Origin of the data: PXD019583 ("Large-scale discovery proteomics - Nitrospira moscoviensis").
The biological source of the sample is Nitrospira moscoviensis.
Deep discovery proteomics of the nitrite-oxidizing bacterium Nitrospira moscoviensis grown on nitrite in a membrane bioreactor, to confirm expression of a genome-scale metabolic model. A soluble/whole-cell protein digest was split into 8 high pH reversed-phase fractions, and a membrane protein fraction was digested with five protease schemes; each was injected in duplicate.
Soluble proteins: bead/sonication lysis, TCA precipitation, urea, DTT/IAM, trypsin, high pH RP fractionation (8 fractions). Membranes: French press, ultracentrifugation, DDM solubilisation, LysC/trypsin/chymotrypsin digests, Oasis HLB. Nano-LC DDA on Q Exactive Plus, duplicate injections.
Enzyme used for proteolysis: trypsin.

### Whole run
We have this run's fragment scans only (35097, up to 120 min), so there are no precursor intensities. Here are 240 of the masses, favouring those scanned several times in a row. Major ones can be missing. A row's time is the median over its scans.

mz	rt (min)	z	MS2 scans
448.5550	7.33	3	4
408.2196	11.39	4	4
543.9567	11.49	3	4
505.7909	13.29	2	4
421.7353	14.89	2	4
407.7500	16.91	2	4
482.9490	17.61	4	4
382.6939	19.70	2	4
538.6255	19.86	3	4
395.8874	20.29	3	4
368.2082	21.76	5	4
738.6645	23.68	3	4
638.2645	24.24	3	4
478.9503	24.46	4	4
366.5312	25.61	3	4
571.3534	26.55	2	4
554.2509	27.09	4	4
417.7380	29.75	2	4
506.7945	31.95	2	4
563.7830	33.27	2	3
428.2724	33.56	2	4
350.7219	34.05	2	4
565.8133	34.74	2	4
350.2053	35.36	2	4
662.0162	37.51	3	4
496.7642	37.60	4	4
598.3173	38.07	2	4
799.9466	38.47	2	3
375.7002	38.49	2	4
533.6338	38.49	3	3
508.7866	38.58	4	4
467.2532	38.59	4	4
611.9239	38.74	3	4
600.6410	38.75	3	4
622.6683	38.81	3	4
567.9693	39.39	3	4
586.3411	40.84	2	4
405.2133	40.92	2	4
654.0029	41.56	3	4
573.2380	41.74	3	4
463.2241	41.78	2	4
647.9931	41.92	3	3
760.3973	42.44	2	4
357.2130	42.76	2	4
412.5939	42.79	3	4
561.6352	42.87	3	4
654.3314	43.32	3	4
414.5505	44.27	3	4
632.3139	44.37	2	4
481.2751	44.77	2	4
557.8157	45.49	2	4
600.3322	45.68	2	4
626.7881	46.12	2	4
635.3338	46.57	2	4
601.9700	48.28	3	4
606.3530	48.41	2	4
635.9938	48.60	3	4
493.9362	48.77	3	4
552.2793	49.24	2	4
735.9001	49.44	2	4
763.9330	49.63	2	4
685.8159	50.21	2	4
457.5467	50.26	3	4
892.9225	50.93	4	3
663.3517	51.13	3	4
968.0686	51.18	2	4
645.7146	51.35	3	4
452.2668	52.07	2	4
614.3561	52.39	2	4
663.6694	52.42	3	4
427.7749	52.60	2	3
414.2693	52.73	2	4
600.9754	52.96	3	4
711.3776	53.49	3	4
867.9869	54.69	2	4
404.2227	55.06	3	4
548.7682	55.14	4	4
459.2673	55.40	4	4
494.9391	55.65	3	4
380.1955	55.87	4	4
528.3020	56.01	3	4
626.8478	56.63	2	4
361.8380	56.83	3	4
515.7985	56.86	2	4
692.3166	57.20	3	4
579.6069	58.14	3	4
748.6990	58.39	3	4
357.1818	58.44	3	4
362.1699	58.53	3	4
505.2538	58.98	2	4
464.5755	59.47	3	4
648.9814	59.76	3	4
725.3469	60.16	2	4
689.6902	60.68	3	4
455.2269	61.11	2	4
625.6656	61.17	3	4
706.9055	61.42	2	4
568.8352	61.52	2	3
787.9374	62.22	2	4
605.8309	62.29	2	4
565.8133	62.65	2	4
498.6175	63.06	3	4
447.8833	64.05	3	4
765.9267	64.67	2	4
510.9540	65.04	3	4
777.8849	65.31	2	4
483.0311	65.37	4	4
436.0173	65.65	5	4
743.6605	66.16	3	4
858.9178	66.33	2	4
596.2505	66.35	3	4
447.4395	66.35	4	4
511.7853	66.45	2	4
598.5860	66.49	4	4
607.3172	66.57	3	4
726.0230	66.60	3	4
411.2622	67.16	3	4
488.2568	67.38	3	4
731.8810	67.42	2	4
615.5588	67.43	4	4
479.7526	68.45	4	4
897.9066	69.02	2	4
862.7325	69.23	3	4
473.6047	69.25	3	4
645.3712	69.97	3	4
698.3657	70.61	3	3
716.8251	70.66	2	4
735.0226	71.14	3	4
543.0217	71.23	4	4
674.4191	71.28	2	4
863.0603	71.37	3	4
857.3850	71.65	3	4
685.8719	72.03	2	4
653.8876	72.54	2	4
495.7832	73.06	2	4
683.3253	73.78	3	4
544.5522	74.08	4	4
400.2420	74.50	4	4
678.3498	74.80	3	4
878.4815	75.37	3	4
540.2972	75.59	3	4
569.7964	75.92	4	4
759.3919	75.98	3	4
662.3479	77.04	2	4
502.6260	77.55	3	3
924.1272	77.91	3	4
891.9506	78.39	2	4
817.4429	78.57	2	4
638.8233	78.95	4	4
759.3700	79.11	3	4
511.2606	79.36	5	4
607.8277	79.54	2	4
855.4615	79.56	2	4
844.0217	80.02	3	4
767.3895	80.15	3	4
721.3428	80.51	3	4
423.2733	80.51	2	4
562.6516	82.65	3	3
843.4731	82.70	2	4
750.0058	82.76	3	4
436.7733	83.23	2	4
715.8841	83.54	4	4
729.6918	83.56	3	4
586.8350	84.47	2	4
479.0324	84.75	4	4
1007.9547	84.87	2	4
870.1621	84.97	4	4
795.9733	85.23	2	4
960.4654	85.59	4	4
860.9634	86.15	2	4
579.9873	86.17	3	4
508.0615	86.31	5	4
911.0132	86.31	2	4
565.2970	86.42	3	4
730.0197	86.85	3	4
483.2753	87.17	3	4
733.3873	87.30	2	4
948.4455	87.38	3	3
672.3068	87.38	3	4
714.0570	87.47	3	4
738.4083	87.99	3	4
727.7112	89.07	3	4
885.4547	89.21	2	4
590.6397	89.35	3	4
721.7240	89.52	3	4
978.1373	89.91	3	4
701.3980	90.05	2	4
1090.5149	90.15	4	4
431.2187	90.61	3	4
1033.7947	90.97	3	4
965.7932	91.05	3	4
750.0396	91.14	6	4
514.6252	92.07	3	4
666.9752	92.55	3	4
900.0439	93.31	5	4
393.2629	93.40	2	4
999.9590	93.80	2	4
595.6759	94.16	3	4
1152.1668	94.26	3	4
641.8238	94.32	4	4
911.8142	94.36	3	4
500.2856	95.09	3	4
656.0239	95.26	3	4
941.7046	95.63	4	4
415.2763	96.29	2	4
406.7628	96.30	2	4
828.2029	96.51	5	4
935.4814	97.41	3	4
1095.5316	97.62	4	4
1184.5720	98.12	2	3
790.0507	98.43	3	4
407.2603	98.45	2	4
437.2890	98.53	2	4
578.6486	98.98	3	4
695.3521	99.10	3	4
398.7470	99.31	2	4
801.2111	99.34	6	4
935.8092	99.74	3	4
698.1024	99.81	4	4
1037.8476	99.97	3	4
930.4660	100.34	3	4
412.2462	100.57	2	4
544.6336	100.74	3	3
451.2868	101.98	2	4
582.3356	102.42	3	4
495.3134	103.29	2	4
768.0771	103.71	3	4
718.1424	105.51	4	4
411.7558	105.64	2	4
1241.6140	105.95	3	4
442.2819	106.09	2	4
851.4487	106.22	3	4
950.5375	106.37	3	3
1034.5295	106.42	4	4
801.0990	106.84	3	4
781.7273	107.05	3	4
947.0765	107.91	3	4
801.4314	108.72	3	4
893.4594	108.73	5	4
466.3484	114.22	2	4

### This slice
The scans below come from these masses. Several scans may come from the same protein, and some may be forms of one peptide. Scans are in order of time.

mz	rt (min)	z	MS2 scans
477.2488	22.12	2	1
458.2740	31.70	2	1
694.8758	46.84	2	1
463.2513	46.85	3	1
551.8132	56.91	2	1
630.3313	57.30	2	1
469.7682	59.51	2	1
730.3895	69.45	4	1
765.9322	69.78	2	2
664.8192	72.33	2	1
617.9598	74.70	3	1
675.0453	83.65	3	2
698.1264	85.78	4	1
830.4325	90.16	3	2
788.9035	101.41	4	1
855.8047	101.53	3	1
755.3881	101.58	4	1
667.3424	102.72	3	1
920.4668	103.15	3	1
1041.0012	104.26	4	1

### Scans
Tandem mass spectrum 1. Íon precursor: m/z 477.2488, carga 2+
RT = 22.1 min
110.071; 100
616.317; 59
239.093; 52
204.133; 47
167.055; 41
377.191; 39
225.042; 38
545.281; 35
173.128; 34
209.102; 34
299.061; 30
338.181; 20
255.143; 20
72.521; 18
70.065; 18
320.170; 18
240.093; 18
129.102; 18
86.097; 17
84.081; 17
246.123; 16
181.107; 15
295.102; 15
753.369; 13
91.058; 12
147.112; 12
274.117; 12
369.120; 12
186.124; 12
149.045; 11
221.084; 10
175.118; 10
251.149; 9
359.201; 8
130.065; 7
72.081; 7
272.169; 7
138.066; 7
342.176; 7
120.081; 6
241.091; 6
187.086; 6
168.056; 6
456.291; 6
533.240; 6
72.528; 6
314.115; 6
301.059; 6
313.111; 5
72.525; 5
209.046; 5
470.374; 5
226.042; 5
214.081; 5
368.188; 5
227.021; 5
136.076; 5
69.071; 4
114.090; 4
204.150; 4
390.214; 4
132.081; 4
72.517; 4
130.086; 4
Candidate: SLHAWSPR, probability 0.99
Identified fragments:
110.071; 100 [immonium H]
616.317; 59 [y5]
239.093; 52 [?]
204.133; 47 [?]
167.055; 41 [?]
377.191; 39 [y6++]
225.042; 38 [?]
545.281; 35 [y4]
173.128; 34 [a2]
209.102; 34 [internal HA]
299.061; 30 [?]
338.181; 20 [b3]
255.143; 20 [y2-NH3]
72.521; 18 [?]
70.065; 18 [immonium P]
320.170; 18 [b3-H2O]
240.093; 18 [?]
129.102; 18 [?]
86.097; 17 [immonium L/I]
84.081; 17 [?]
246.123; 16 [internal WS-CO]
181.107; 15 [internal HA-CO]
295.102; 15 [?]
753.369; 13 [y6]
91.058; 12 [?]
147.112; 12 [?]
274.117; 12 [internal WS]
369.120; 12 [?]
186.124; 12 [?]
149.045; 11 [?]
221.084; 10 [?]
175.118; 10 [y1]
251.149; 9 [internal LH]
359.201; 8 [y3]
130.065; 7 [?]
72.081; 7 [?]
272.169; 7 [y2]
138.066; 7 [?]
342.176; 7 [y3-NH3]
120.081; 6 [?]
241.091; 6 [?]
187.086; 6 [?]
168.056; 6 [?]
456.291; 6 [?]
533.240; 6 [?]
72.528; 6 [?]
314.115; 6 [?]
301.059; 6 [?]
313.111; 5 [?]
72.525; 5 [?]
209.046; 5 [?]
470.374; 5 [?]
226.042; 5 [?]
214.081; 5 [?]
368.188; 5 [y6-H2O++]
227.021; 5 [?]
136.076; 5 [?]
69.071; 4 [?]
114.090; 4 [?]
204.150; 4 [?]
390.214; 4 [?]
132.081; 4 [?]
72.517; 4 [?]
130.086; 4 [?]

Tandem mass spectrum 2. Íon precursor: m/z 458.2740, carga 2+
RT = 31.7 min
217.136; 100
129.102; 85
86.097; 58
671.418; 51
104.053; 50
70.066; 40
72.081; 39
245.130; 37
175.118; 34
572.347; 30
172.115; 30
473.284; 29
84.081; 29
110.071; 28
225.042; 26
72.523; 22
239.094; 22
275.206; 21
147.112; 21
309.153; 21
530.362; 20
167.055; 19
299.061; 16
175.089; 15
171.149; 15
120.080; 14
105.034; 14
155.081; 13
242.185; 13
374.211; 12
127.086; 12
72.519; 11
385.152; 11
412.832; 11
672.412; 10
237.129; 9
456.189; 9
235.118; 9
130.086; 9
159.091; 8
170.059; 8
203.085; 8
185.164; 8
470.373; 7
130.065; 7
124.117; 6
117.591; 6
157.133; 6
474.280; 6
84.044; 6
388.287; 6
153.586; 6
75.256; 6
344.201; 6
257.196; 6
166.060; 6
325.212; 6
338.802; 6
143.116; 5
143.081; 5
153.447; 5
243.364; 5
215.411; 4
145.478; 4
Candidate: MIVVVAQR, probability 0.99
Identified fragments:
217.136; 100 [a2]
129.102; 85 [?]
86.097; 58 [immonium L/I]
671.418; 51 [y6]
104.053; 50 [immonium M]
70.066; 40 [?]
72.081; 39 [immonium V]
245.130; 37 [b2]
175.118; 34 [y1]
572.347; 30 [y5]
172.115; 30 [?]
473.284; 29 [y4]
84.081; 29 [?]
110.071; 28 [?]
225.042; 26 [?]
72.523; 22 [?]
239.094; 22 [?]
275.206; 21 [?]
147.112; 21 [?]
309.153; 21 [?]
530.362; 20 [?]
167.055; 19 [?]
299.061; 16 [?]
175.089; 15 [?]
171.149; 15 [?]
120.080; 14 [?]
105.034; 14 [?]
155.081; 13 [?]
242.185; 13 [?]
374.211; 12 [y3]
127.086; 12 [?]
72.519; 11 [?]
385.152; 11 [?]
412.832; 11 [?]
672.412; 10 [?]
237.129; 9 [?]
456.189; 9 [?]
235.118; 9 [?]
130.086; 9 [?]
159.091; 8 [?]
170.059; 8 [?]
203.085; 8 [?]
185.164; 8 [?]
470.373; 7 [?]
130.065; 7 [?]
124.117; 6 [?]
117.591; 6 [?]
157.133; 6 [?]
474.280; 6 [?]
84.044; 6 [immonium Q-NH3]
388.287; 6 [?]
153.586; 6 [?]
75.256; 6 [?]
344.201; 6 [b3]
257.196; 6 [?]
166.060; 6 [?]
325.212; 6 [?]
338.802; 6 [?]
143.116; 5 [?]
143.081; 5 [?]
153.447; 5 [?]
243.364; 5 [?]
215.411; 4 [?]
145.478; 4 [?]

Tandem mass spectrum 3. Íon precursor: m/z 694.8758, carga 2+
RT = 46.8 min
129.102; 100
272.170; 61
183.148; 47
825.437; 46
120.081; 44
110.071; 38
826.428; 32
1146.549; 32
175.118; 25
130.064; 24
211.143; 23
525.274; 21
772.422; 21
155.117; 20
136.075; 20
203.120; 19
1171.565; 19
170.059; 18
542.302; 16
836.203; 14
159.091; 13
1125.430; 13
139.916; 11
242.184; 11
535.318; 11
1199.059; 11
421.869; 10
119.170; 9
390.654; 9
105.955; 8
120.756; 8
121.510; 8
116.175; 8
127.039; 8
Candidate: KLTGYPWPGNVR as its M+1 isotope, probability 0.85 / anything else, probability 0.15
Identified fragments:
129.102; 100 [?]
272.170; 61 [?]
183.148; 47 [?]
825.437; 46 [y7]
120.081; 44 [?]
110.071; 38 [?]
826.428; 32 [?]
1146.549; 32 [y10]
175.118; 25 [y1]
130.064; 24 [?]
211.143; 23 [?]
525.274; 21 [y5-NH3]
772.422; 21 [?]
155.117; 20 [?]
136.075; 20 [immonium Y]
203.120; 19 [?]
1171.565; 19 [?]
170.059; 18 [?]
542.302; 16 [y5]
836.203; 14 [?]
159.091; 13 [immonium W]
1125.430; 13 [?]
139.916; 11 [?]
242.184; 11 [b2]
535.318; 11 [?]
1199.059; 11 [?]
421.869; 10 [?]
119.170; 9 [?]
390.654; 9 [?]
105.955; 8 [?]
120.756; 8 [?]
121.510; 8 [?]
116.175; 8 [?]
127.039; 8 [?]

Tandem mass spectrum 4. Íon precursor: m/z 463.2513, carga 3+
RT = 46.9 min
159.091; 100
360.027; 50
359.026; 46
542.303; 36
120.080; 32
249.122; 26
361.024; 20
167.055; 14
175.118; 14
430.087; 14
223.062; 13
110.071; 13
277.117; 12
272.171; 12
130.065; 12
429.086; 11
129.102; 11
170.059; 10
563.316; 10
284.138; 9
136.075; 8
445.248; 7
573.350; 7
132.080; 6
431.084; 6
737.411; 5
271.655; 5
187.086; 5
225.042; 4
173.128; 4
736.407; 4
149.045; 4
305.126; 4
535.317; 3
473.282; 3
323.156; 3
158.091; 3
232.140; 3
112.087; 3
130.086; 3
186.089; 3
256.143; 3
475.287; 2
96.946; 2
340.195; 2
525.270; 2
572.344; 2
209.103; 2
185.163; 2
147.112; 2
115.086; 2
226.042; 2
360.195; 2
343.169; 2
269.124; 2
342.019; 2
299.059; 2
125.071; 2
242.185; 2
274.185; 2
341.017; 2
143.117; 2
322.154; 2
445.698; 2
Candidate: KLTGYPWPGNVR, probability 0.99
Identified fragments:
159.091; 100 [immonium W]
360.027; 50 [?]
359.026; 46 [?]
542.303; 36 [y5]
120.080; 32 [?]
249.122; 26 [?]
361.024; 20 [?]
167.055; 14 [?]
175.118; 14 [y1]
430.087; 14 [?]
223.062; 13 [?]
110.071; 13 [?]
277.117; 12 [?]
272.171; 12 [?]
130.065; 12 [?]
429.086; 11 [?]
129.102; 11 [?]
170.059; 10 [?]
563.316; 10 [b5]
284.138; 9 [?]
136.075; 8 [immonium Y]
445.248; 7 [y4]
573.350; 7 [?]
132.080; 6 [?]
431.084; 6 [?]
737.411; 5 [?]
271.655; 5 [y5++]
187.086; 5 [?]
225.042; 4 [?]
173.128; 4 [?]
736.407; 4 [?]
149.045; 4 [?]
305.126; 4 [?]
535.317; 3 [a5]
473.282; 3 [?]
323.156; 3 [?]
158.091; 3 [y1-NH3]
232.140; 3 [?]
112.087; 3 [immonium R-NH3]
130.086; 3 [?]
186.089; 3 [?]
256.143; 3 [?]
475.287; 2 [?]
96.946; 2 [?]
340.195; 2 [?]
525.270; 2 [y5-NH3]
572.344; 2 [?]
209.103; 2 [?]
185.163; 2 [?]
147.112; 2 [?]
115.086; 2 [?]
226.042; 2 [?]
360.195; 2 [?]
343.169; 2 [?]
269.124; 2 [internal PGN]
342.019; 2 [?]
299.059; 2 [?]
125.071; 2 [?]
242.185; 2 [b2]
274.185; 2 [y2]
341.017; 2 [?]
143.117; 2 [?]
322.154; 2 [?]
445.698; 2 [?]

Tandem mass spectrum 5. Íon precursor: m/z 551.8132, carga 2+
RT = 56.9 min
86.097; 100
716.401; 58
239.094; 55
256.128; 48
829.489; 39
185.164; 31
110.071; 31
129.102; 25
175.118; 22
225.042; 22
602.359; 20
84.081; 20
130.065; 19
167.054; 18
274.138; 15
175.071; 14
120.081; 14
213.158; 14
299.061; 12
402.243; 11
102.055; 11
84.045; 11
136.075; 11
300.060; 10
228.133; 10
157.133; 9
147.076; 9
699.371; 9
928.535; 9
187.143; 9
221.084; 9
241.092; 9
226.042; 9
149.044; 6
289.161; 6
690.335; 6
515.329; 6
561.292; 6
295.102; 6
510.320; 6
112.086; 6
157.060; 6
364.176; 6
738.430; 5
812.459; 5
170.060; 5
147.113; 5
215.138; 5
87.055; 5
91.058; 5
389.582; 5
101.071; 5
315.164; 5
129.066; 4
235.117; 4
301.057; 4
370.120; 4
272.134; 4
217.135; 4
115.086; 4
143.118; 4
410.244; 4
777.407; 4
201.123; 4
Candidate: SSVINSLLNR, probability 0.99
Identified fragments:
86.097; 100 [immonium L/I]
716.401; 58 [y6]
239.094; 55 [?]
256.128; 48 [b3-H2O]
829.489; 39 [y7]
185.164; 31 [internal VI-CO]
110.071; 31 [?]
129.102; 25 [?]
175.118; 22 [y1]
225.042; 22 [?]
602.359; 20 [y5]
84.081; 20 [?]
130.065; 19 [?]
167.054; 18 [?]
274.138; 15 [b3]
175.071; 14 [b2]
120.081; 14 [?]
213.158; 14 [internal VI]
299.061; 12 [?]
402.243; 11 [y3]
102.055; 11 [?]
84.045; 11 [?]
136.075; 11 [?]
300.060; 10 [?]
228.133; 10 [internal IN]
157.133; 9 [?]
147.076; 9 [a2]
699.371; 9 [y6-NH3]
928.535; 9 [?]
187.143; 9 [?]
221.084; 9 [?]
241.092; 9 [?]
226.042; 9 [?]
149.044; 6 [?]
289.161; 6 [y2]
690.335; 6 [?]
515.329; 6 [y4]
561.292; 6 [?]
295.102; 6 [?]
510.320; 6 [?]
112.086; 6 [immonium R-NH3]
157.060; 6 [b2-H2O]
364.176; 6 [?]
738.430; 5 [?]
812.459; 5 [y7-NH3]
170.060; 5 [?]
147.113; 5 [?]
215.138; 5 [?]
87.055; 5 [immonium N]
91.058; 5 [?]
389.582; 5 [?]
101.071; 5 [?]
315.164; 5 [internal INS]
129.066; 4 [?]
235.117; 4 [?]
301.057; 4 [?]
370.120; 4 [?]
272.134; 4 [y2-NH3]
217.135; 4 [?]
115.086; 4 [?]
143.118; 4 [?]
410.244; 4 [?]
777.407; 4 [?]
201.123; 4 [internal SL]

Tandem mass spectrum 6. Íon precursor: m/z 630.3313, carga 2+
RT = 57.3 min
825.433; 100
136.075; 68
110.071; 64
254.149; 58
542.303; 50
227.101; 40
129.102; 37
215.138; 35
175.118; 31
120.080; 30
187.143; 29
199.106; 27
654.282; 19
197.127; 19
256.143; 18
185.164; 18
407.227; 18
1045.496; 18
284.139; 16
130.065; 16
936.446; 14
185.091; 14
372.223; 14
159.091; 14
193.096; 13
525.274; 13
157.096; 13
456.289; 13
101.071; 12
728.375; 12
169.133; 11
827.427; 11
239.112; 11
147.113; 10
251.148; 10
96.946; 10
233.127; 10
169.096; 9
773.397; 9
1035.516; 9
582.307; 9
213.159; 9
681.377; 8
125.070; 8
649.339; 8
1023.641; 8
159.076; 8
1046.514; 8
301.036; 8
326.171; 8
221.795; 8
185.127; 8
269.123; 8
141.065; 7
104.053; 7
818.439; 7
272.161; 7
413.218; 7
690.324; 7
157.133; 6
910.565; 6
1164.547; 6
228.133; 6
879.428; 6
Candidate: LTGYPWPGNVR, probability 0.90
Identified fragments:
825.433; 100 [y7]
136.075; 68 [immonium Y]
110.071; 64 [?]
254.149; 58 [b3-H2O]
542.303; 50 [y5]
227.101; 40 [?]
129.102; 37 [?]
215.138; 35 [b2]
175.118; 31 [y1]
120.080; 30 [?]
187.143; 29 [a2]
199.106; 27 [?]
654.282; 19 [?]
197.127; 19 [b2-H2O]
256.143; 18 [?]
185.164; 18 [?]
407.227; 18 [?]
1045.496; 18 [?]
284.139; 16 [?]
130.065; 16 [?]
936.446; 14 [?]
185.091; 14 [?]
372.223; 14 [?]
159.091; 14 [immonium W]
193.096; 13 [?]
525.274; 13 [y5-NH3]
157.096; 13 [?]
456.289; 13 [?]
101.071; 12 [?]
728.375; 12 [y6]
169.133; 11 [?]
827.427; 11 [?]
239.112; 11 [?]
147.113; 10 [?]
251.148; 10 [?]
96.946; 10 [?]
233.127; 10 [?]
169.096; 9 [?]
773.397; 9 [?]
1035.516; 9 [?]
582.307; 9 [?]
213.159; 9 [?]
681.377; 8 [?]
125.070; 8 [?]
649.339; 8 [?]
1023.641; 8 [?]
159.076; 8 [?]
1046.514; 8 [?]
301.036; 8 [?]
326.171; 8 [?]
221.795; 8 [?]
185.127; 8 [?]
269.123; 8 [internal PGN]
141.065; 7 [?]
104.053; 7 [?]
818.439; 7 [?]
272.161; 7 [b3]
413.218; 7 [y7++]
690.324; 7 [?]
157.133; 6 [?]
910.565; 6 [?]
1164.547; 6 [?]
228.133; 6 [?]
879.428; 6 [?]

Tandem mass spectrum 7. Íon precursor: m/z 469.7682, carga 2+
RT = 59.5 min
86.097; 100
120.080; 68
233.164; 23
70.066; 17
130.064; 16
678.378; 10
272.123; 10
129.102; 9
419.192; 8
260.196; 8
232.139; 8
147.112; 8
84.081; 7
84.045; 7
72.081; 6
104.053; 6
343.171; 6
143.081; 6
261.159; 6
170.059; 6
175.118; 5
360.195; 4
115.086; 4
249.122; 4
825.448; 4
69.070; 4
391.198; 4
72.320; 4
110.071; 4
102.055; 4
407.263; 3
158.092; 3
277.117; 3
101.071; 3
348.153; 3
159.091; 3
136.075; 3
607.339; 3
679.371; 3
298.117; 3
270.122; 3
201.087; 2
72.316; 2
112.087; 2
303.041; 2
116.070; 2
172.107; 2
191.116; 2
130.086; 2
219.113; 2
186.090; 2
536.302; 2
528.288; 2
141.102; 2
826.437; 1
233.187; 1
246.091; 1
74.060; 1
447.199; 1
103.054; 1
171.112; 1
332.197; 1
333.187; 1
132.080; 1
Candidate: IFAAEFIK, probability 0.99
Identified fragments:
86.097; 100 [immonium L/I]
120.080; 68 [immonium F]
233.164; 23 [a2]
70.066; 17 [?]
130.064; 16 [?]
678.378; 10 [y6]
272.123; 10 [internal AAE]
129.102; 9 [y1-H2O]
419.192; 8 [internal FAAE]
260.196; 8 [y2]
232.139; 8 [?]
147.112; 8 [y1]
84.081; 7 [immonium K-NH3]
84.045; 7 [immonium E-H2O]
72.081; 6 [?]
104.053; 6 [?]
343.171; 6 [?]
143.081; 6 [internal AA]
261.159; 6 [b2]
170.059; 6 [?]
175.118; 5 [?]
360.195; 4 [?]
115.086; 4 [internal AA-CO]
249.122; 4 [internal EF-CO]
825.448; 4 [y7]
69.070; 4 [?]
391.198; 4 [?]
72.320; 4 [?]
110.071; 4 [?]
102.055; 4 [immonium E]
407.263; 3 [y3]
158.092; 3 [?]
277.117; 3 [internal EF]
101.071; 3 [?]
348.153; 3 [internal AEF]
159.091; 3 [?]
136.075; 3 [?]
607.339; 3 [y5]
679.371; 3 [?]
298.117; 3 [?]
270.122; 3 [?]
201.087; 2 [internal AE]
72.316; 2 [?]
112.087; 2 [?]
303.041; 2 [?]
116.070; 2 [?]
172.107; 2 [?]
191.116; 2 [internal FA-CO]
130.086; 2 [y1-NH3]
219.113; 2 [internal FA]
186.090; 2 [?]
536.302; 2 [y4]
528.288; 2 [?]
141.102; 2 [?]
826.437; 1 [?]
233.187; 1 [?]
246.091; 1 [?]
74.060; 1 [?]
447.199; 1 [?]
103.054; 1 [?]
171.112; 1 [?]
332.197; 1 [b3]
333.187; 1 [?]
132.080; 1 [?]

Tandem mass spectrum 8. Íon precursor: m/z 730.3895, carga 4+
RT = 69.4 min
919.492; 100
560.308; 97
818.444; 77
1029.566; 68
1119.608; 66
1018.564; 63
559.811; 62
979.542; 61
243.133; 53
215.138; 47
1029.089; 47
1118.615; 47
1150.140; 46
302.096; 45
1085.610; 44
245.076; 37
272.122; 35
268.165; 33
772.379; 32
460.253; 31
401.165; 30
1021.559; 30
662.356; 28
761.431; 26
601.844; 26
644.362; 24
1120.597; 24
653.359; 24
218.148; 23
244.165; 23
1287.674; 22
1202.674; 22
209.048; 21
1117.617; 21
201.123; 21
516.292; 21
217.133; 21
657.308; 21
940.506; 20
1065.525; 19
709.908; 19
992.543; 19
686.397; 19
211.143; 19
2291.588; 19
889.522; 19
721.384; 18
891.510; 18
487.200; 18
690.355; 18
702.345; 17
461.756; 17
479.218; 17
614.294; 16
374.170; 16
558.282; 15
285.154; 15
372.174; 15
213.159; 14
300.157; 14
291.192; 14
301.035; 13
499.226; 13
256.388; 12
Candidate: no peptide assigned

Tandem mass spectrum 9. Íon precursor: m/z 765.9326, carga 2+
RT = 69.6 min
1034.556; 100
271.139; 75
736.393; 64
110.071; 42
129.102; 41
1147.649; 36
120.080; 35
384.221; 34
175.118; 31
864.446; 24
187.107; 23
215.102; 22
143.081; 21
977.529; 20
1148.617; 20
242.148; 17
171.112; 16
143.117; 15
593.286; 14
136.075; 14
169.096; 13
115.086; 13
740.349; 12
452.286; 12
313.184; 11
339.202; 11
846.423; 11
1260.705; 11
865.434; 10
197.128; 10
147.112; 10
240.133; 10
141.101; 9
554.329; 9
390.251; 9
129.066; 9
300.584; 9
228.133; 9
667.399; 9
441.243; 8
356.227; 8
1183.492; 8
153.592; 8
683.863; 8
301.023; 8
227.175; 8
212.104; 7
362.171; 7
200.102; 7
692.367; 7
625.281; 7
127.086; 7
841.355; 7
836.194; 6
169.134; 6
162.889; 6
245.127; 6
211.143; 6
Candidate: AAQLLGLQPTYLSR, probability 0.99
Identified fragments:
1034.556; 100 [y9]
271.139; 75 [b3]
736.393; 64 [y6]
110.071; 42 [?]
129.102; 41 [?]
1147.649; 36 [y10]
120.080; 35 [?]
384.221; 34 [b4]
175.118; 31 [y1]
864.446; 24 [y7]
187.107; 23 [?]
215.102; 22 [?]
143.081; 21 [b2]
977.529; 20 [y8]
1148.617; 20 [?]
242.148; 17 [internal QL]
171.112; 16 [internal LG]
143.117; 15 [internal LG-CO]
593.286; 14 [?]
136.075; 14 [immonium Y]
169.096; 13 [?]
115.086; 13 [a2]
740.349; 12 [?]
452.286; 12 [?]
313.184; 11 [internal AQL]
339.202; 11 [internal LQP]
846.423; 11 [?]
1260.705; 11 [y11]
865.434; 10 [?]
197.128; 10 [?]
147.112; 10 [?]
240.133; 10 [?]
141.101; 9 [?]
554.329; 9 [b6]
390.251; 9 [?]
129.066; 9 [?]
300.584; 9 [?]
228.133; 9 [?]
667.399; 9 [b7]
441.243; 8 [?]
356.227; 8 [a4]
1183.492; 8 [?]
153.592; 8 [?]
683.863; 8 [?]
301.023; 8 [?]
227.175; 8 [internal LL]
212.104; 7 [?]
362.171; 7 [internal PTY]
200.102; 7 [internal AQ]
692.367; 7 [?]
625.281; 7 [?]
127.086; 7 [?]
841.355; 7 [?]
836.194; 6 [?]
169.134; 6 [?]
162.889; 6 [?]
245.127; 6 [y2-NH3]
211.143; 6 [?]

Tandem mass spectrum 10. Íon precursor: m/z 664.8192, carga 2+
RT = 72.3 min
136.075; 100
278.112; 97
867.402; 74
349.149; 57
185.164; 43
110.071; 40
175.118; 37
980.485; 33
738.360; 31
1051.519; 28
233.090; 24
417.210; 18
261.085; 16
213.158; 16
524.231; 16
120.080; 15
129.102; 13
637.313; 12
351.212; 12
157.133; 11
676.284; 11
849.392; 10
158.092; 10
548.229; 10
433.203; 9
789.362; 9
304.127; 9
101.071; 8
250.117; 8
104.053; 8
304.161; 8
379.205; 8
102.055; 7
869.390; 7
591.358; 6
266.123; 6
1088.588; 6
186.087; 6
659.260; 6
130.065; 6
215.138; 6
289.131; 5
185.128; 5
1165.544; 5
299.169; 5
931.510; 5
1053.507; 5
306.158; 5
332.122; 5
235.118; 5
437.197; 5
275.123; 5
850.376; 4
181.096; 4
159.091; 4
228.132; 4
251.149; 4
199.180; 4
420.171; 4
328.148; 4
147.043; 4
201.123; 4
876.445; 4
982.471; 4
Candidate: YNAIETLSMMR, probability 0.99
Identified fragments:
136.075; 100 [immonium Y]
278.112; 97 [b2]
867.402; 74 [y7]
349.149; 57 [b3]
185.164; 43 [?]
110.071; 40 [?]
175.118; 37 [y1]
980.485; 33 [y8]
738.360; 31 [y6]
1051.519; 28 [y9]
233.090; 24 [?]
417.210; 18 [?]
261.085; 16 [b2-NH3]
213.158; 16 [?]
524.231; 16 [y4]
120.080; 15 [?]
129.102; 13 [?]
637.313; 12 [y5]
351.212; 12 [?]
157.133; 11 [internal AI-CO]
676.284; 11 [?]
849.392; 10 [y7-H2O]
158.092; 10 [y1-NH3]
548.229; 10 [?]
433.203; 9 [?]
789.362; 9 [?]
304.127; 9 [?]
101.071; 8 [?]
250.117; 8 [a2]
104.053; 8 [immonium M]
304.161; 8 [?]
379.205; 8 [?]
102.055; 7 [immonium E]
869.390; 7 [?]
591.358; 6 [?]
266.123; 6 [?]
1088.588; 6 [?]
186.087; 6 [internal NA]
659.260; 6 [?]
130.065; 6 [?]
215.138; 6 [internal TL]
289.131; 5 [y2-NH3]
185.128; 5 [internal AI]
1165.544; 5 [?]
299.169; 5 [internal NAI]
931.510; 5 [?]
1053.507; 5 [?]
306.158; 5 [y2]
332.122; 5 [b3-NH3]
235.118; 5 [?]
437.197; 5 [y3]
275.123; 5 [?]
850.376; 4 [y7-NH3]
181.096; 4 [?]
159.091; 4 [?]
228.132; 4 [?]
251.149; 4 [?]
199.180; 4 [?]
420.171; 4 [y3-NH3]
328.148; 4 [?]
147.043; 4 [?]
201.123; 4 [internal LS]
876.445; 4 [?]
982.471; 4 [?]
Likely also present: IVIGAHPTVAELLQDEER (3+), giving 213.158 [b2], 304.161 [y2], 433.203 [y3], 548.229 [y4], 591.358 [b6], 676.284 [y5]

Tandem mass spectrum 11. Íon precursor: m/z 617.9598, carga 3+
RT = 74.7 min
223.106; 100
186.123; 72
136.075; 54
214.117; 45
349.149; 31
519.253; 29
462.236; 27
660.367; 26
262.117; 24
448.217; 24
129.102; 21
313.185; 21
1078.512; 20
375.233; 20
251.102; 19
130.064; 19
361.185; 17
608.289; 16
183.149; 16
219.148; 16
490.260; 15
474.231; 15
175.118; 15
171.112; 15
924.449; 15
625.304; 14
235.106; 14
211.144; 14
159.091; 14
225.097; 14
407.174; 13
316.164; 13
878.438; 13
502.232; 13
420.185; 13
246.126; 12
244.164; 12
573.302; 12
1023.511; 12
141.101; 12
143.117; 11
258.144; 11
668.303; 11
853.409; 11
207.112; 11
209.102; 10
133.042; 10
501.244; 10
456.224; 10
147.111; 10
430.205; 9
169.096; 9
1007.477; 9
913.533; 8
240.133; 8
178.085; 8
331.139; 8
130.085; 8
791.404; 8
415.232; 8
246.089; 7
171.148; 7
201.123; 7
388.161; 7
Candidate: SYLWSHAESMGLDISR, probability 0.99
Identified fragments:
223.106; 100 [a2]
186.123; 72 [?]
136.075; 54 [immonium Y]
214.117; 45 [?]
349.149; 31 [?]
519.253; 29 [?]
462.236; 27 [?]
660.367; 26 [y6]
262.117; 24 [?]
448.217; 24 [?]
129.102; 21 [?]
313.185; 21 [?]
1078.512; 20 [y10]
375.233; 20 [y3]
251.102; 19 [b2]
130.064; 19 [?]
361.185; 17 [?]
608.289; 16 [y11++]
183.149; 16 [?]
219.148; 16 [?]
490.260; 15 [y4]
474.231; 15 [?]
175.118; 15 [y1]
171.112; 15 [?]
924.449; 15 [?]
625.304; 14 [?]
235.106; 14 [?]
211.144; 14 [?]
159.091; 14 [immonium W]
225.097; 14 [?]
407.174; 13 [?]
316.164; 13 [?]
878.438; 13 [y8]
502.232; 13 [?]
420.185; 13 [?]
246.126; 12 [?]
244.164; 12 [?]
573.302; 12 [?]
1023.511; 12 [?]
141.101; 12 [?]
143.117; 11 [?]
258.144; 11 [?]
668.303; 11 [?]
853.409; 11 [?]
207.112; 11 [?]
209.102; 10 [?]
133.042; 10 [?]
501.244; 10 [?]
456.224; 10 [?]
147.111; 10 [?]
430.205; 9 [?]
169.096; 9 [?]
1007.477; 9 [y9]
913.533; 8 [?]
240.133; 8 [?]
178.085; 8 [?]
331.139; 8 [?]
130.085; 8 [?]
791.404; 8 [y7]
415.232; 8 [?]
246.089; 7 [?]
171.148; 7 [?]
201.123; 7 [?]
388.161; 7 [?]

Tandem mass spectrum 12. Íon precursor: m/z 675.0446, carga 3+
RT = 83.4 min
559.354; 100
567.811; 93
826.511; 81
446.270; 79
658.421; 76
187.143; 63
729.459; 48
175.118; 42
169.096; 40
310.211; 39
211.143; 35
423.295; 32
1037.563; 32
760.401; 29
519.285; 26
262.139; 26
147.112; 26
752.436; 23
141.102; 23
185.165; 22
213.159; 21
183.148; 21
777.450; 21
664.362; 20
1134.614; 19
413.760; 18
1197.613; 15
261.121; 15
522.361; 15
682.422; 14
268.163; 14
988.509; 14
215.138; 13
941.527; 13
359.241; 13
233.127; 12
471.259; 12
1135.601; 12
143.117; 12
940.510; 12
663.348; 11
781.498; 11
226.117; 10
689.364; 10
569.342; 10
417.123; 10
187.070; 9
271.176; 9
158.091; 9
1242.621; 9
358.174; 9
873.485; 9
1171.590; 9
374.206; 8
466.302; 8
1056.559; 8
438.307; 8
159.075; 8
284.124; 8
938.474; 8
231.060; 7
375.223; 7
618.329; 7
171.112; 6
Candidate: MKPLVLVADDDPAVLSALR, probability 0.99
Identified fragments:
559.354; 100 [y5]
567.811; 93 [?]
826.511; 81 [y8]
446.270; 79 [y4]
658.421; 76 [y6]
187.143; 63 [?]
729.459; 48 [y7]
175.118; 42 [y1]
169.096; 40 [?]
310.211; 39 [internal PLV]
211.143; 35 [?]
423.295; 32 [internal PLVL]
1037.563; 32 [?]
760.401; 29 [?]
519.285; 26 [?]
262.139; 26 [?]
147.112; 26 [?]
752.436; 23 [?]
141.102; 23 [?]
185.165; 22 [?]
213.159; 21 [?]
183.148; 21 [?]
777.450; 21 [?]
664.362; 20 [?]
1134.614; 19 [?]
413.760; 18 [y8++]
1197.613; 15 [b11]
261.121; 15 [?]
522.361; 15 [internal PLVLV]
682.422; 14 [b6]
268.163; 14 [internal PAV]
988.509; 14 [?]
215.138; 13 [?]
941.527; 13 [y9]
359.241; 13 [y3]
233.127; 12 [?]
471.259; 12 [?]
1135.601; 12 [?]
143.117; 12 [?]
940.510; 12 [?]
663.348; 11 [?]
781.498; 11 [b7]
226.117; 10 [?]
689.364; 10 [?]
569.342; 10 [b5]
417.123; 10 [internal ADDD]
187.070; 9 [?]
271.176; 9 [y2-NH3]
158.091; 9 [y1-NH3]
1242.621; 9 [y12]
358.174; 9 [?]
873.485; 9 [y17-H2O++]
1171.590; 9 [y11]
374.206; 8 [?]
466.302; 8 [?]
1056.559; 8 [y10]
438.307; 8 [internal KPLV]
159.075; 8 [?]
284.124; 8 [internal DPA]
938.474; 8 [?]
231.060; 7 [?]
375.223; 7 [?]
618.329; 7 [?]
171.112; 6 [?]
Likely also present: TLPPYLFAAIDK (2+), giving 147.112 [y1], 215.138 [b2], 262.139 [y2], 375.223 [y3], 664.362 [y6], 777.450 [y7], 940.510 [y8], 1037.563 [y9], 1134.614 [y10]

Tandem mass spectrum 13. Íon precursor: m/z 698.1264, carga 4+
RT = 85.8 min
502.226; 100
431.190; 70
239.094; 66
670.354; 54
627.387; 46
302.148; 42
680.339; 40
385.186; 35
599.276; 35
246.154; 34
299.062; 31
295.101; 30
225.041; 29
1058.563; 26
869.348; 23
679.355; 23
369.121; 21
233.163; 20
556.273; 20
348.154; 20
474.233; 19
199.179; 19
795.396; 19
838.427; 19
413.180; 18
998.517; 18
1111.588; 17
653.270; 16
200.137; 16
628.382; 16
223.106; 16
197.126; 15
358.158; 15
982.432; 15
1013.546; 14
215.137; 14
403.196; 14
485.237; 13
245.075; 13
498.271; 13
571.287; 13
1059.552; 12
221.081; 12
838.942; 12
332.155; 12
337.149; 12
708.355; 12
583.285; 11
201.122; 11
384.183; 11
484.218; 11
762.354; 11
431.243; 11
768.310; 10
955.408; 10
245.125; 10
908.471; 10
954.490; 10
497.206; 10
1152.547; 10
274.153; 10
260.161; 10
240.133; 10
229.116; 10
Candidate: unassigned

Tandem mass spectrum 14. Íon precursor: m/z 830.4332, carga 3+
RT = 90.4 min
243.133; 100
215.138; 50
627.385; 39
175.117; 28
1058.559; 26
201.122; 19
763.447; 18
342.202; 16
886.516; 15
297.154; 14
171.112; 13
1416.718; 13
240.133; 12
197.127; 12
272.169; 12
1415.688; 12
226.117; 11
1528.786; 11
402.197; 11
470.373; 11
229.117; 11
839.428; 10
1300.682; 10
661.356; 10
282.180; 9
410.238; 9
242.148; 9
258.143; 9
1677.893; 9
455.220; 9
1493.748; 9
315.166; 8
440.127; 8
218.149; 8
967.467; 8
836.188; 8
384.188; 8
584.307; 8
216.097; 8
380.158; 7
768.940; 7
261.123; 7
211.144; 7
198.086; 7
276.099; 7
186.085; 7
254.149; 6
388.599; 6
Candidate: LEVASGGTVFLDEIGDMKPALQAK, probability 0.90
Identified fragments:
243.133; 100 [b2]
215.138; 50 [a2]
627.385; 39 [y6]
175.117; 28 [?]
1058.559; 26 [y10]
201.122; 19 [y2-NH3]
763.447; 18 [?]
342.202; 16 [b3]
886.516; 15 [y8]
297.154; 14 [?]
171.112; 13 [internal VA]
1416.718; 13 [?]
240.133; 12 [internal VAS-H2O]
197.127; 12 [?]
272.169; 12 [?]
1415.688; 12 [y13]
226.117; 11 [?]
1528.786; 11 [y14]
402.197; 11 [?]
470.373; 11 [?]
229.117; 11 [internal EV]
839.428; 10 [?]
1300.682; 10 [y12]
661.356; 10 [?]
282.180; 9 [internal PAL]
410.238; 9 [internal PALQ]
242.148; 9 [internal LQ]
258.143; 9 [internal VAS]
1677.893; 9 [?]
455.220; 9 [?]
1493.748; 9 [?]
315.166; 8 [internal VASG]
440.127; 8 [?]
218.149; 8 [y2]
967.467; 8 [?]
836.188; 8 [?]
384.188; 8 [?]
584.307; 8 [?]
216.097; 8 [internal ASG]
380.158; 7 [?]
768.940; 7 [?]
261.123; 7 [?]
211.144; 7 [?]
198.086; 7 [internal ASG-H2O]
276.099; 7 [?]
186.085; 7 [?]
254.149; 6 [?]
388.599; 6 [?]

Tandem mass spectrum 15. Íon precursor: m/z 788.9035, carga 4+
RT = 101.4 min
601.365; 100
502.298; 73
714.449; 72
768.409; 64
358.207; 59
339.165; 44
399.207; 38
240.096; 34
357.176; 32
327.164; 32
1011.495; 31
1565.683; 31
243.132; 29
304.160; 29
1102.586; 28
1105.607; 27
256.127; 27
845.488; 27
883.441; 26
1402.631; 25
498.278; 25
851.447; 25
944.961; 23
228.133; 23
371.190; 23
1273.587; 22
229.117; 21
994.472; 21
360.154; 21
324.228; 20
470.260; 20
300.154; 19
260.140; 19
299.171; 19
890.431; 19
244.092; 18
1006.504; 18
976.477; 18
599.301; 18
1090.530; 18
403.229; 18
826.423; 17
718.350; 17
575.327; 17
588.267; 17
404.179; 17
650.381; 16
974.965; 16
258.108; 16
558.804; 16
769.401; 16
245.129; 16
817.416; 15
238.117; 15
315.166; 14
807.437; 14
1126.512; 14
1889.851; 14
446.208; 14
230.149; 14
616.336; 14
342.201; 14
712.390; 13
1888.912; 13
Candidate: AVEAMKEGATDFLTKPFDIDQMLVVVER, probability 0.90
Identified fragments:
601.365; 100 [y5]
502.298; 73 [y4]
714.449; 72 [y6]
768.409; 64 [?]
358.207; 59 [?]
339.165; 44 [?]
399.207; 38 [?]
240.096; 34 [internal EGA-H2O]
357.176; 32 [internal IDQ]
327.164; 32 [?]
1011.495; 31 [?]
1565.683; 31 [?]
243.132; 29 [?]
304.160; 29 [y2]
1102.586; 28 [?]
1105.607; 27 [?]
256.127; 27 [?]
845.488; 27 [y7]
883.441; 26 [?]
1402.631; 25 [?]
498.278; 25 [?]
851.447; 25 [?]
944.961; 23 [?]
228.133; 23 [?]
371.190; 23 [b4]
1273.587; 22 [?]
229.117; 21 [?]
994.472; 21 [?]
360.154; 21 [internal PFD]
324.228; 20 [?]
470.260; 20 [?]
300.154; 19 [b3]
260.140; 19 [?]
299.171; 19 [?]
890.431; 19 [?]
244.092; 18 [?]
1006.504; 18 [?]
976.477; 18 [b18++]
599.301; 18 [?]
1090.530; 18 [b20++]
403.229; 18 [y3]
826.423; 17 [?]
718.350; 17 [?]
575.327; 17 [?]
588.267; 17 [internal PFDID]
404.179; 17 [?]
650.381; 16 [?]
974.965; 16 [?]
258.108; 16 [internal EGA]
558.804; 16 [?]
769.401; 16 [?]
245.129; 16 [?]
817.416; 15 [?]
238.117; 15 [?]
315.166; 14 [internal KEG]
807.437; 14 [?]
1126.512; 14 [?]
1889.851; 14 [?]
446.208; 14 [internal MKEG]
230.149; 14 [?]
616.336; 14 [?]
342.201; 14 [?]
712.390; 13 [?]
1888.912; 13 [?]

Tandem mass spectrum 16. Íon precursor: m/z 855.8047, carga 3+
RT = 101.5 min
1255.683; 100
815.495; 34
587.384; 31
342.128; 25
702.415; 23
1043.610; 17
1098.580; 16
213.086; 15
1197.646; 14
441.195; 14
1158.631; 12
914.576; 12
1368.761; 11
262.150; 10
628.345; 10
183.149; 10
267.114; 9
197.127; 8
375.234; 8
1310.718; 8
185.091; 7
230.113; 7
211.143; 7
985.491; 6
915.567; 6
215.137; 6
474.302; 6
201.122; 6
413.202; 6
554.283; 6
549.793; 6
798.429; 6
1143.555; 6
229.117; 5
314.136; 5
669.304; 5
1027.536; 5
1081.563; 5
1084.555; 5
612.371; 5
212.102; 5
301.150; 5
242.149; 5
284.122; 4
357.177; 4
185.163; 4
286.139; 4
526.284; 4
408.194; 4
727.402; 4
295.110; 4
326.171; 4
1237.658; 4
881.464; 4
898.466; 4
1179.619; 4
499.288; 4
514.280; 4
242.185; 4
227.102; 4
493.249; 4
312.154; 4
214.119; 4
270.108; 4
Candidate: LKEAGLDATQAVLPDEVLDLVISR, probability 0.99
Identified fragments:
1255.683; 100 [y11]
815.495; 34 [y7]
587.384; 31 [y5]
342.128; 25 [internal PDE]
702.415; 23 [y6]
1043.610; 17 [y9]
1098.580; 16 [b11]
213.086; 15 [internal PD]
1197.646; 14 [b12]
441.195; 14 [internal PDEV]
1158.631; 12 [y10]
914.576; 12 [y8]
1368.761; 11 [y12]
262.150; 10 [y2]
628.345; 10 [y11++]
183.149; 10 [internal LP-CO]
267.114; 9 [?]
197.127; 8 [?]
375.234; 8 [y3]
1310.718; 8 [b13]
185.091; 7 [internal PD-CO]
230.113; 7 [internal TQ]
211.143; 7 [internal LP]
985.491; 6 [?]
915.567; 6 [?]
215.137; 6 [?]
474.302; 6 [y4]
201.122; 6 [internal IS]
413.202; 6 [?]
554.283; 6 [internal PDEVL]
549.793; 6 [b11++]
798.429; 6 [b8]
1143.555; 6 [?]
229.117; 5 [internal LD]
314.136; 5 [?]
669.304; 5 [internal PDEVLD]
1027.536; 5 [b10]
1081.563; 5 [b11-NH3]
1084.555; 5 [?]
612.371; 5 [b6]
212.102; 5 [internal TQ-H2O]
301.150; 5 [internal ATQ]
242.149; 5 [internal AGL]
284.122; 4 [?]
357.177; 4 [internal AGLD]
185.163; 4 [?]
286.139; 4 [internal GLD]
526.284; 4 [?]
408.194; 4 [?]
727.402; 4 [b7]
295.110; 4 [?]
326.171; 4 [internal LPD]
1237.658; 4 [y11-H2O]
881.464; 4 [b9-H2O]
898.466; 4 [?]
1179.619; 4 [b12-H2O]
499.288; 4 [b5]
514.280; 4 [b10++]
242.185; 4 [b2]
227.102; 4 [?]
493.249; 4 [?]
312.154; 4 [?]
214.119; 4 [?]
270.108; 4 [?]

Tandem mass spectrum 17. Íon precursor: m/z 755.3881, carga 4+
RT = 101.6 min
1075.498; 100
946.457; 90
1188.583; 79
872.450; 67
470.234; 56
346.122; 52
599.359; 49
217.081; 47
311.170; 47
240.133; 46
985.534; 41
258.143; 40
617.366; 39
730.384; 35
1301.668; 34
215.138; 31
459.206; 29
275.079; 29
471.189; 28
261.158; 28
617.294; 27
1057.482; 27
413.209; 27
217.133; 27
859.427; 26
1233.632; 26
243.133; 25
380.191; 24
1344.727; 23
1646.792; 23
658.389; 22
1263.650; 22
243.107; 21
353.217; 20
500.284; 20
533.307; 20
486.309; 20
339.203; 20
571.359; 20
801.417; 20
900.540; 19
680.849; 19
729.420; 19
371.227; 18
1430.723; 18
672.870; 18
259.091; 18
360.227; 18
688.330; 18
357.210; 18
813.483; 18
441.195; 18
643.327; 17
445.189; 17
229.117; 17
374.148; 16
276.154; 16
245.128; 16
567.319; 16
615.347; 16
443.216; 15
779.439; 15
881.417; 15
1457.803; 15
Candidate: EKLFVPVNC[Carbamidomethyl]VALSEELLESELFGHEK as its M+2 isotope, probability 0.98
Identified fragments:
1075.498; 100 [y9]
946.457; 90 [y8]
1188.583; 79 [y10]
872.450; 67 [?]
470.234; 56 [y4]
346.122; 52 [internal SEE]
599.359; 49 [?]
217.081; 47 [internal SE]
311.170; 47 [internal PVN]
240.133; 46 [b2-H2O]
985.534; 41 [?]
258.143; 40 [b2]
617.366; 39 [b5]
730.384; 35 [y6]
1301.668; 34 [y11]
215.138; 31 [internal EL-CO]
459.206; 29 [internal LSEE]
275.079; 29 [internal NC[Carbamidomethyl]]
471.189; 28 [?]
261.158; 28 [internal LF]
617.294; 27 [?]
1057.482; 27 [y9-H2O]
413.209; 27 [y3]
217.133; 27 [?]
859.427; 26 [y7]
1233.632; 26 [?]
243.133; 25 [internal EL]
380.191; 24 [?]
1344.727; 23 [?]
1646.792; 23 [y14]
658.389; 22 [?]
1263.650; 22 [?]
243.107; 21 [?]
353.217; 20 [b3-H2O]
500.284; 20 [b4-H2O]
533.307; 20 [?]
486.309; 20 [?]
339.203; 20 [?]
571.359; 20 [?]
801.417; 20 [?]
900.540; 19 [?]
680.849; 19 [?]
729.420; 19 [?]
371.227; 18 [b3]
1430.723; 18 [?]
672.870; 18 [?]
259.091; 18 [internal EE]
360.227; 18 [internal LFV]
688.330; 18 [?]
357.210; 18 [?]
813.483; 18 [b7]
441.195; 18 [?]
643.327; 17 [?]
445.189; 17 [?]
229.117; 17 [?]
374.148; 16 [internal VNC[Carbamidomethyl]]
276.154; 16 [y2]
245.128; 16 [?]
567.319; 16 [?]
615.347; 16 [?]
443.216; 15 [?]
779.439; 15 [?]
881.417; 15 [?]
1457.803; 15 [?]

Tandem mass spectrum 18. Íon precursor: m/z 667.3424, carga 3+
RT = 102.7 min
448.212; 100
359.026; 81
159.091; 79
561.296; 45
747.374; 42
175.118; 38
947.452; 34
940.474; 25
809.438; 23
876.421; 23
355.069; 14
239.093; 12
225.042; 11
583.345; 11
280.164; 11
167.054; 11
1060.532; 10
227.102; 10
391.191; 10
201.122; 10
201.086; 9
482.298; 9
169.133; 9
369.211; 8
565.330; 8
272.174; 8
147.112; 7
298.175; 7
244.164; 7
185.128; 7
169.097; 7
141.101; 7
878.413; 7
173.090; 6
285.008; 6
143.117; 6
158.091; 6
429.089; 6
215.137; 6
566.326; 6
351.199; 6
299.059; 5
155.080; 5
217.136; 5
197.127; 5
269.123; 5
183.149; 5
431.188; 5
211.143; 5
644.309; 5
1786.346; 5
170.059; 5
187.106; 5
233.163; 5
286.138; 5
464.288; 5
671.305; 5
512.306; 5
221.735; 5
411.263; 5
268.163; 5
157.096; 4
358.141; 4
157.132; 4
Candidate: APVTITPEMLAEWLGSER, probability 0.99
Identified fragments:
448.212; 100 [y4]
359.026; 81 [?]
159.091; 79 [immonium W]
561.296; 45 [y5]
747.374; 42 [y6]
175.118; 38 [y1]
947.452; 34 [y8]
940.474; 25 [b9]
809.438; 23 [b8]
876.421; 23 [y7]
355.069; 14 [?]
239.093; 12 [?]
225.042; 11 [?]
583.345; 11 [b6]
280.164; 11 [internal PVT-H2O]
167.054; 11 [?]
1060.532; 10 [y9]
227.102; 10 [internal PE]
391.191; 10 [y3]
201.122; 10 [internal VT]
201.086; 9 [internal AE]
482.298; 9 [b5]
169.133; 9 [internal PV-CO]
369.211; 8 [b4]
565.330; 8 [b6-H2O]
272.174; 8 [?]
147.112; 7 [?]
298.175; 7 [internal PVT]
244.164; 7 [?]
185.128; 7 [internal LA]
169.097; 7 [b2]
141.101; 7 [a2]
878.413; 7 [?]
173.090; 6 [internal AE-CO]
285.008; 6 [?]
143.117; 6 [?]
158.091; 6 [y1-NH3]
429.089; 6 [?]
215.137; 6 [internal TI]
566.326; 6 [?]
351.199; 6 [b4-H2O]
299.059; 5 [?]
155.080; 5 [?]
217.136; 5 [?]
197.127; 5 [internal PV]
269.123; 5 [?]
183.149; 5 [?]
431.188; 5 [y4-NH3]
211.143; 5 [?]
644.309; 5 [?]
1786.346; 5 [?]
170.059; 5 [?]
187.106; 5 [?]
233.163; 5 [?]
286.138; 5 [?]
464.288; 5 [b5-H2O]
671.305; 5 [internal PEMLAE]
512.306; 5 [internal PVTIT]
221.735; 5 [?]
411.263; 5 [?]
268.163; 5 [b3]
157.096; 4 [?]
358.141; 4 [internal PEM]
157.132; 4 [internal LA-CO]

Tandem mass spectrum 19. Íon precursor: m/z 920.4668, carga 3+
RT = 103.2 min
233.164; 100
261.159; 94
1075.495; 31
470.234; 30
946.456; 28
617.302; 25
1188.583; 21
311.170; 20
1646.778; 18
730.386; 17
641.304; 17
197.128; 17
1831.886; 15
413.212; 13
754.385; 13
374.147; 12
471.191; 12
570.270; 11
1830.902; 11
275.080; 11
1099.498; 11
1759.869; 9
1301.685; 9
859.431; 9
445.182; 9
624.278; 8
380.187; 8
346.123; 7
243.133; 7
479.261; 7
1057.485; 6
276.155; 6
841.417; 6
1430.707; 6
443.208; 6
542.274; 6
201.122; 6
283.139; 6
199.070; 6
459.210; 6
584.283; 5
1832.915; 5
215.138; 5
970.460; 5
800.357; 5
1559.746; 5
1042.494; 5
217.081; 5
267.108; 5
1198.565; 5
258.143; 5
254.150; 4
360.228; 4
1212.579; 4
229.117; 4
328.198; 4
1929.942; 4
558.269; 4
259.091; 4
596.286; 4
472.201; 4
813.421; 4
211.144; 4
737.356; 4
Candidate: LFVPVNC[Carbamidomethyl]VALSEELLESELFGHEK, probability 0.99
Identified fragments:
233.164; 100 [a2]
261.159; 94 [b2]
1075.495; 31 [y9]
470.234; 30 [y4]
946.456; 28 [y8]
617.302; 25 [y5]
1188.583; 21 [y10]
311.170; 20 [internal PVN]
1646.778; 18 [y14]
730.386; 17 [y6]
641.304; 17 [internal PVNC[Carbamidomethyl]VA]
197.128; 17 [internal VP]
1831.886; 15 [?]
413.212; 13 [y3]
754.385; 13 [?]
374.147; 12 [internal VNC[Carbamidomethyl]]
471.191; 12 [?]
570.270; 11 [internal PVNC[Carbamidomethyl]V]
1830.902; 11 [y16]
275.080; 11 [internal NC[Carbamidomethyl]]
1099.498; 11 [?]
1759.869; 9 [y15]
1301.685; 9 [?]
859.431; 9 [y7]
445.182; 9 [internal NC[Carbamidomethyl]VA]
624.278; 8 [?]
380.187; 8 [?]
346.123; 7 [internal SEE]
243.133; 7 [internal EL]
479.261; 7 [?]
1057.485; 6 [y9-H2O]
276.155; 6 [y2]
841.417; 6 [y7-H2O]
1430.707; 6 [y12]
443.208; 6 [?]
542.274; 6 [?]
201.122; 6 [internal LS]
283.139; 6 [?]
199.070; 6 [internal SE-H2O]
459.210; 6 [internal LSEE]
584.283; 5 [?]
1832.915; 5 [?]
215.138; 5 [internal EL-CO]
970.460; 5 [?]
800.357; 5 [?]
1559.746; 5 [y13]
1042.494; 5 [?]
217.081; 5 [internal SE]
267.108; 5 [internal HE]
1198.565; 5 [?]
258.143; 5 [y2-H2O]
254.150; 4 [?]
360.228; 4 [b3]
1212.579; 4 [?]
229.117; 4 [?]
328.198; 4 [?]
1929.942; 4 [?]
558.269; 4 [?]
259.091; 4 [internal EE]
596.286; 4 [?]
472.201; 4 [?]
813.421; 4 [?]
211.144; 4 [?]
737.356; 4 [?]

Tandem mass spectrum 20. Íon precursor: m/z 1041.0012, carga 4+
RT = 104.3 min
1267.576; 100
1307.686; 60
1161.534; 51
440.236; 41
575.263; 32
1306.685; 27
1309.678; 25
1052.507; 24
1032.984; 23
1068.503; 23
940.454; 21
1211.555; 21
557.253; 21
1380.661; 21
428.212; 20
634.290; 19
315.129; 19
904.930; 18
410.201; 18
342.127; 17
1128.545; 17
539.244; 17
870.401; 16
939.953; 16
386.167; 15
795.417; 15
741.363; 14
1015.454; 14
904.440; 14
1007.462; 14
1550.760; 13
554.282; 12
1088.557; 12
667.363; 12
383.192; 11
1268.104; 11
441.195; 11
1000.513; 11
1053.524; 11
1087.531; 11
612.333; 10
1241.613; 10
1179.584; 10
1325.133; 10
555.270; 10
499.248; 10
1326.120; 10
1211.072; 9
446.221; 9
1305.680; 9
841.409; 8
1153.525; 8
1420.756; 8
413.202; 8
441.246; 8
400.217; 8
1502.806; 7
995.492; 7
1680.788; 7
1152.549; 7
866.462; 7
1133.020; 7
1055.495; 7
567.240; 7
Candidate: SGSTLEPEDVLLQAADLVGEAGEAGAEGLLPYHESVDQHR as its M+1 isotope, probability 0.95
Identified fragments:
1267.576; 100 [y10]
1307.686; 60 [?]
1161.534; 51 [y22++]
440.236; 41 [y3]
575.263; 32 [b6]
1306.685; 27 [?]
1309.678; 25 [?]
1052.507; 24 [?]
1032.984; 23 [y19++]
1068.503; 23 [y20++]
940.454; 21 [y17++ isotope]
1211.555; 21 [?]
557.253; 21 [b6-H2O]
1380.661; 21 [y11]
428.212; 20 [b5-H2O]
634.290; 19 [y10++]
315.129; 19 [b4-H2O]
904.930; 18 [?]
410.201; 18 [?]
342.127; 17 [internal PED]
1128.545; 17 [b11]
539.244; 17 [?]
870.401; 16 [y7]
939.953; 16 [y17++]
386.167; 15 [internal QAAD]
795.417; 15 [?]
741.363; 14 [y6]
1015.454; 14 [b10]
904.440; 14 [y16++]
1007.462; 14 [y8]
1550.760; 13 [y13]
554.282; 12 [internal PEDVL]
1088.557; 12 [?]
667.363; 12 [internal PEDVLL]
383.192; 11 [?]
1268.104; 11 [?]
441.195; 11 [internal PEDV]
1000.513; 11 [?]
1053.524; 11 [?]
1087.531; 11 [?]
612.333; 10 [?]
1241.613; 10 [b12]
1179.584; 10 [?]
1325.133; 10 [y25++]
555.270; 10 [y4]
499.248; 10 [?]
1326.120; 10 [?]
1211.072; 9 [y23++]
446.221; 9 [b5]
1305.680; 9 [?]
841.409; 8 [?]
1153.525; 8 [?]
1420.756; 8 [?]
413.202; 8 [?]
441.246; 8 [?]
400.217; 8 [?]
1502.806; 7 [?]
995.492; 7 [?]
1680.788; 7 [?]
1152.549; 7 [?]
866.462; 7 [?]
1133.020; 7 [y21++]
1055.495; 7 [?]
567.240; 7 [?]

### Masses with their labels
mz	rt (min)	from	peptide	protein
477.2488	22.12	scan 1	SLHAWSPR	atoC
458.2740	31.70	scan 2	MIVVVAQR	lon
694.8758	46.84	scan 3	KLTGYPWPGNVR as its M+1 isotope	atoC
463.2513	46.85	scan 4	KLTGYPWPGNVR	atoC
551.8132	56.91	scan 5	SSVINSLLNR	engB
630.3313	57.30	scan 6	LTGYPWPGNVR	atoC
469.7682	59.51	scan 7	IFAAEFIK	engB
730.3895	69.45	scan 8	unknown	-
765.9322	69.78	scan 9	AAQLLGLQPTYLSR	atoC
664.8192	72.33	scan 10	YNAIETLSMMR	HEAT repeat domain-containing protein (A0A0K2GD76)
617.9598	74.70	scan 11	SYLWSHAESMGLDISR	lon
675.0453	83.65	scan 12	MKPLVLVADDDPAVLSALR	atoC
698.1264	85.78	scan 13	unknown	-
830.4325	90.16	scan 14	LEVASGGTVFLDEIGDMKPALQAK	atoC
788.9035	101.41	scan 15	AVEAMKEGATDFLTKPFDIDQMLVVVER	atoC
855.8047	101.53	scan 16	LKEAGLDATQAVLPDEVLDLVISR	lon
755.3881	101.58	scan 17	EKLFVPVNC[Carbamidomethyl]VALSEELLESELFGHEK as its M+2 isotope	atoC
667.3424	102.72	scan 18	APVTITPEMLAEWLGSER	lon
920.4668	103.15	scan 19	LFVPVNC[Carbamidomethyl]VALSEELLESELFGHEK	atoC
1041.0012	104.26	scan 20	SGSTLEPEDVLLQAADLVGEAGEAGAEGLLPYHESVDQHR as its M+1 isotope	atoC

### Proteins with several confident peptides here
- Scans 1, 3, 4, 6, 9, 12, 14, 15, 17, 19 and 20: 10 peptides of Acetoacetate metabolism regulatory protein AtoC (atoC, A0A0K2GID8). These scans cover residues 1-19, 89-116, 181-188, 190-215, 229-252, 348-359, 373-412 and 430-443 of its 451 residues.
- Scans 2, 11, 16 and 18: 4 peptides of Lon protease (lon, A0A0K2GCP9). These scans cover residues 49-56, 513-536, 571-588 and 648-663 of its 794 residues.
- Scans 5 and 7: 2 peptides of Probable GTP-binding protein EngB (engB, A0A0K2GJ84). These scans cover residues 3-10 and 37-46 of its 200 residues.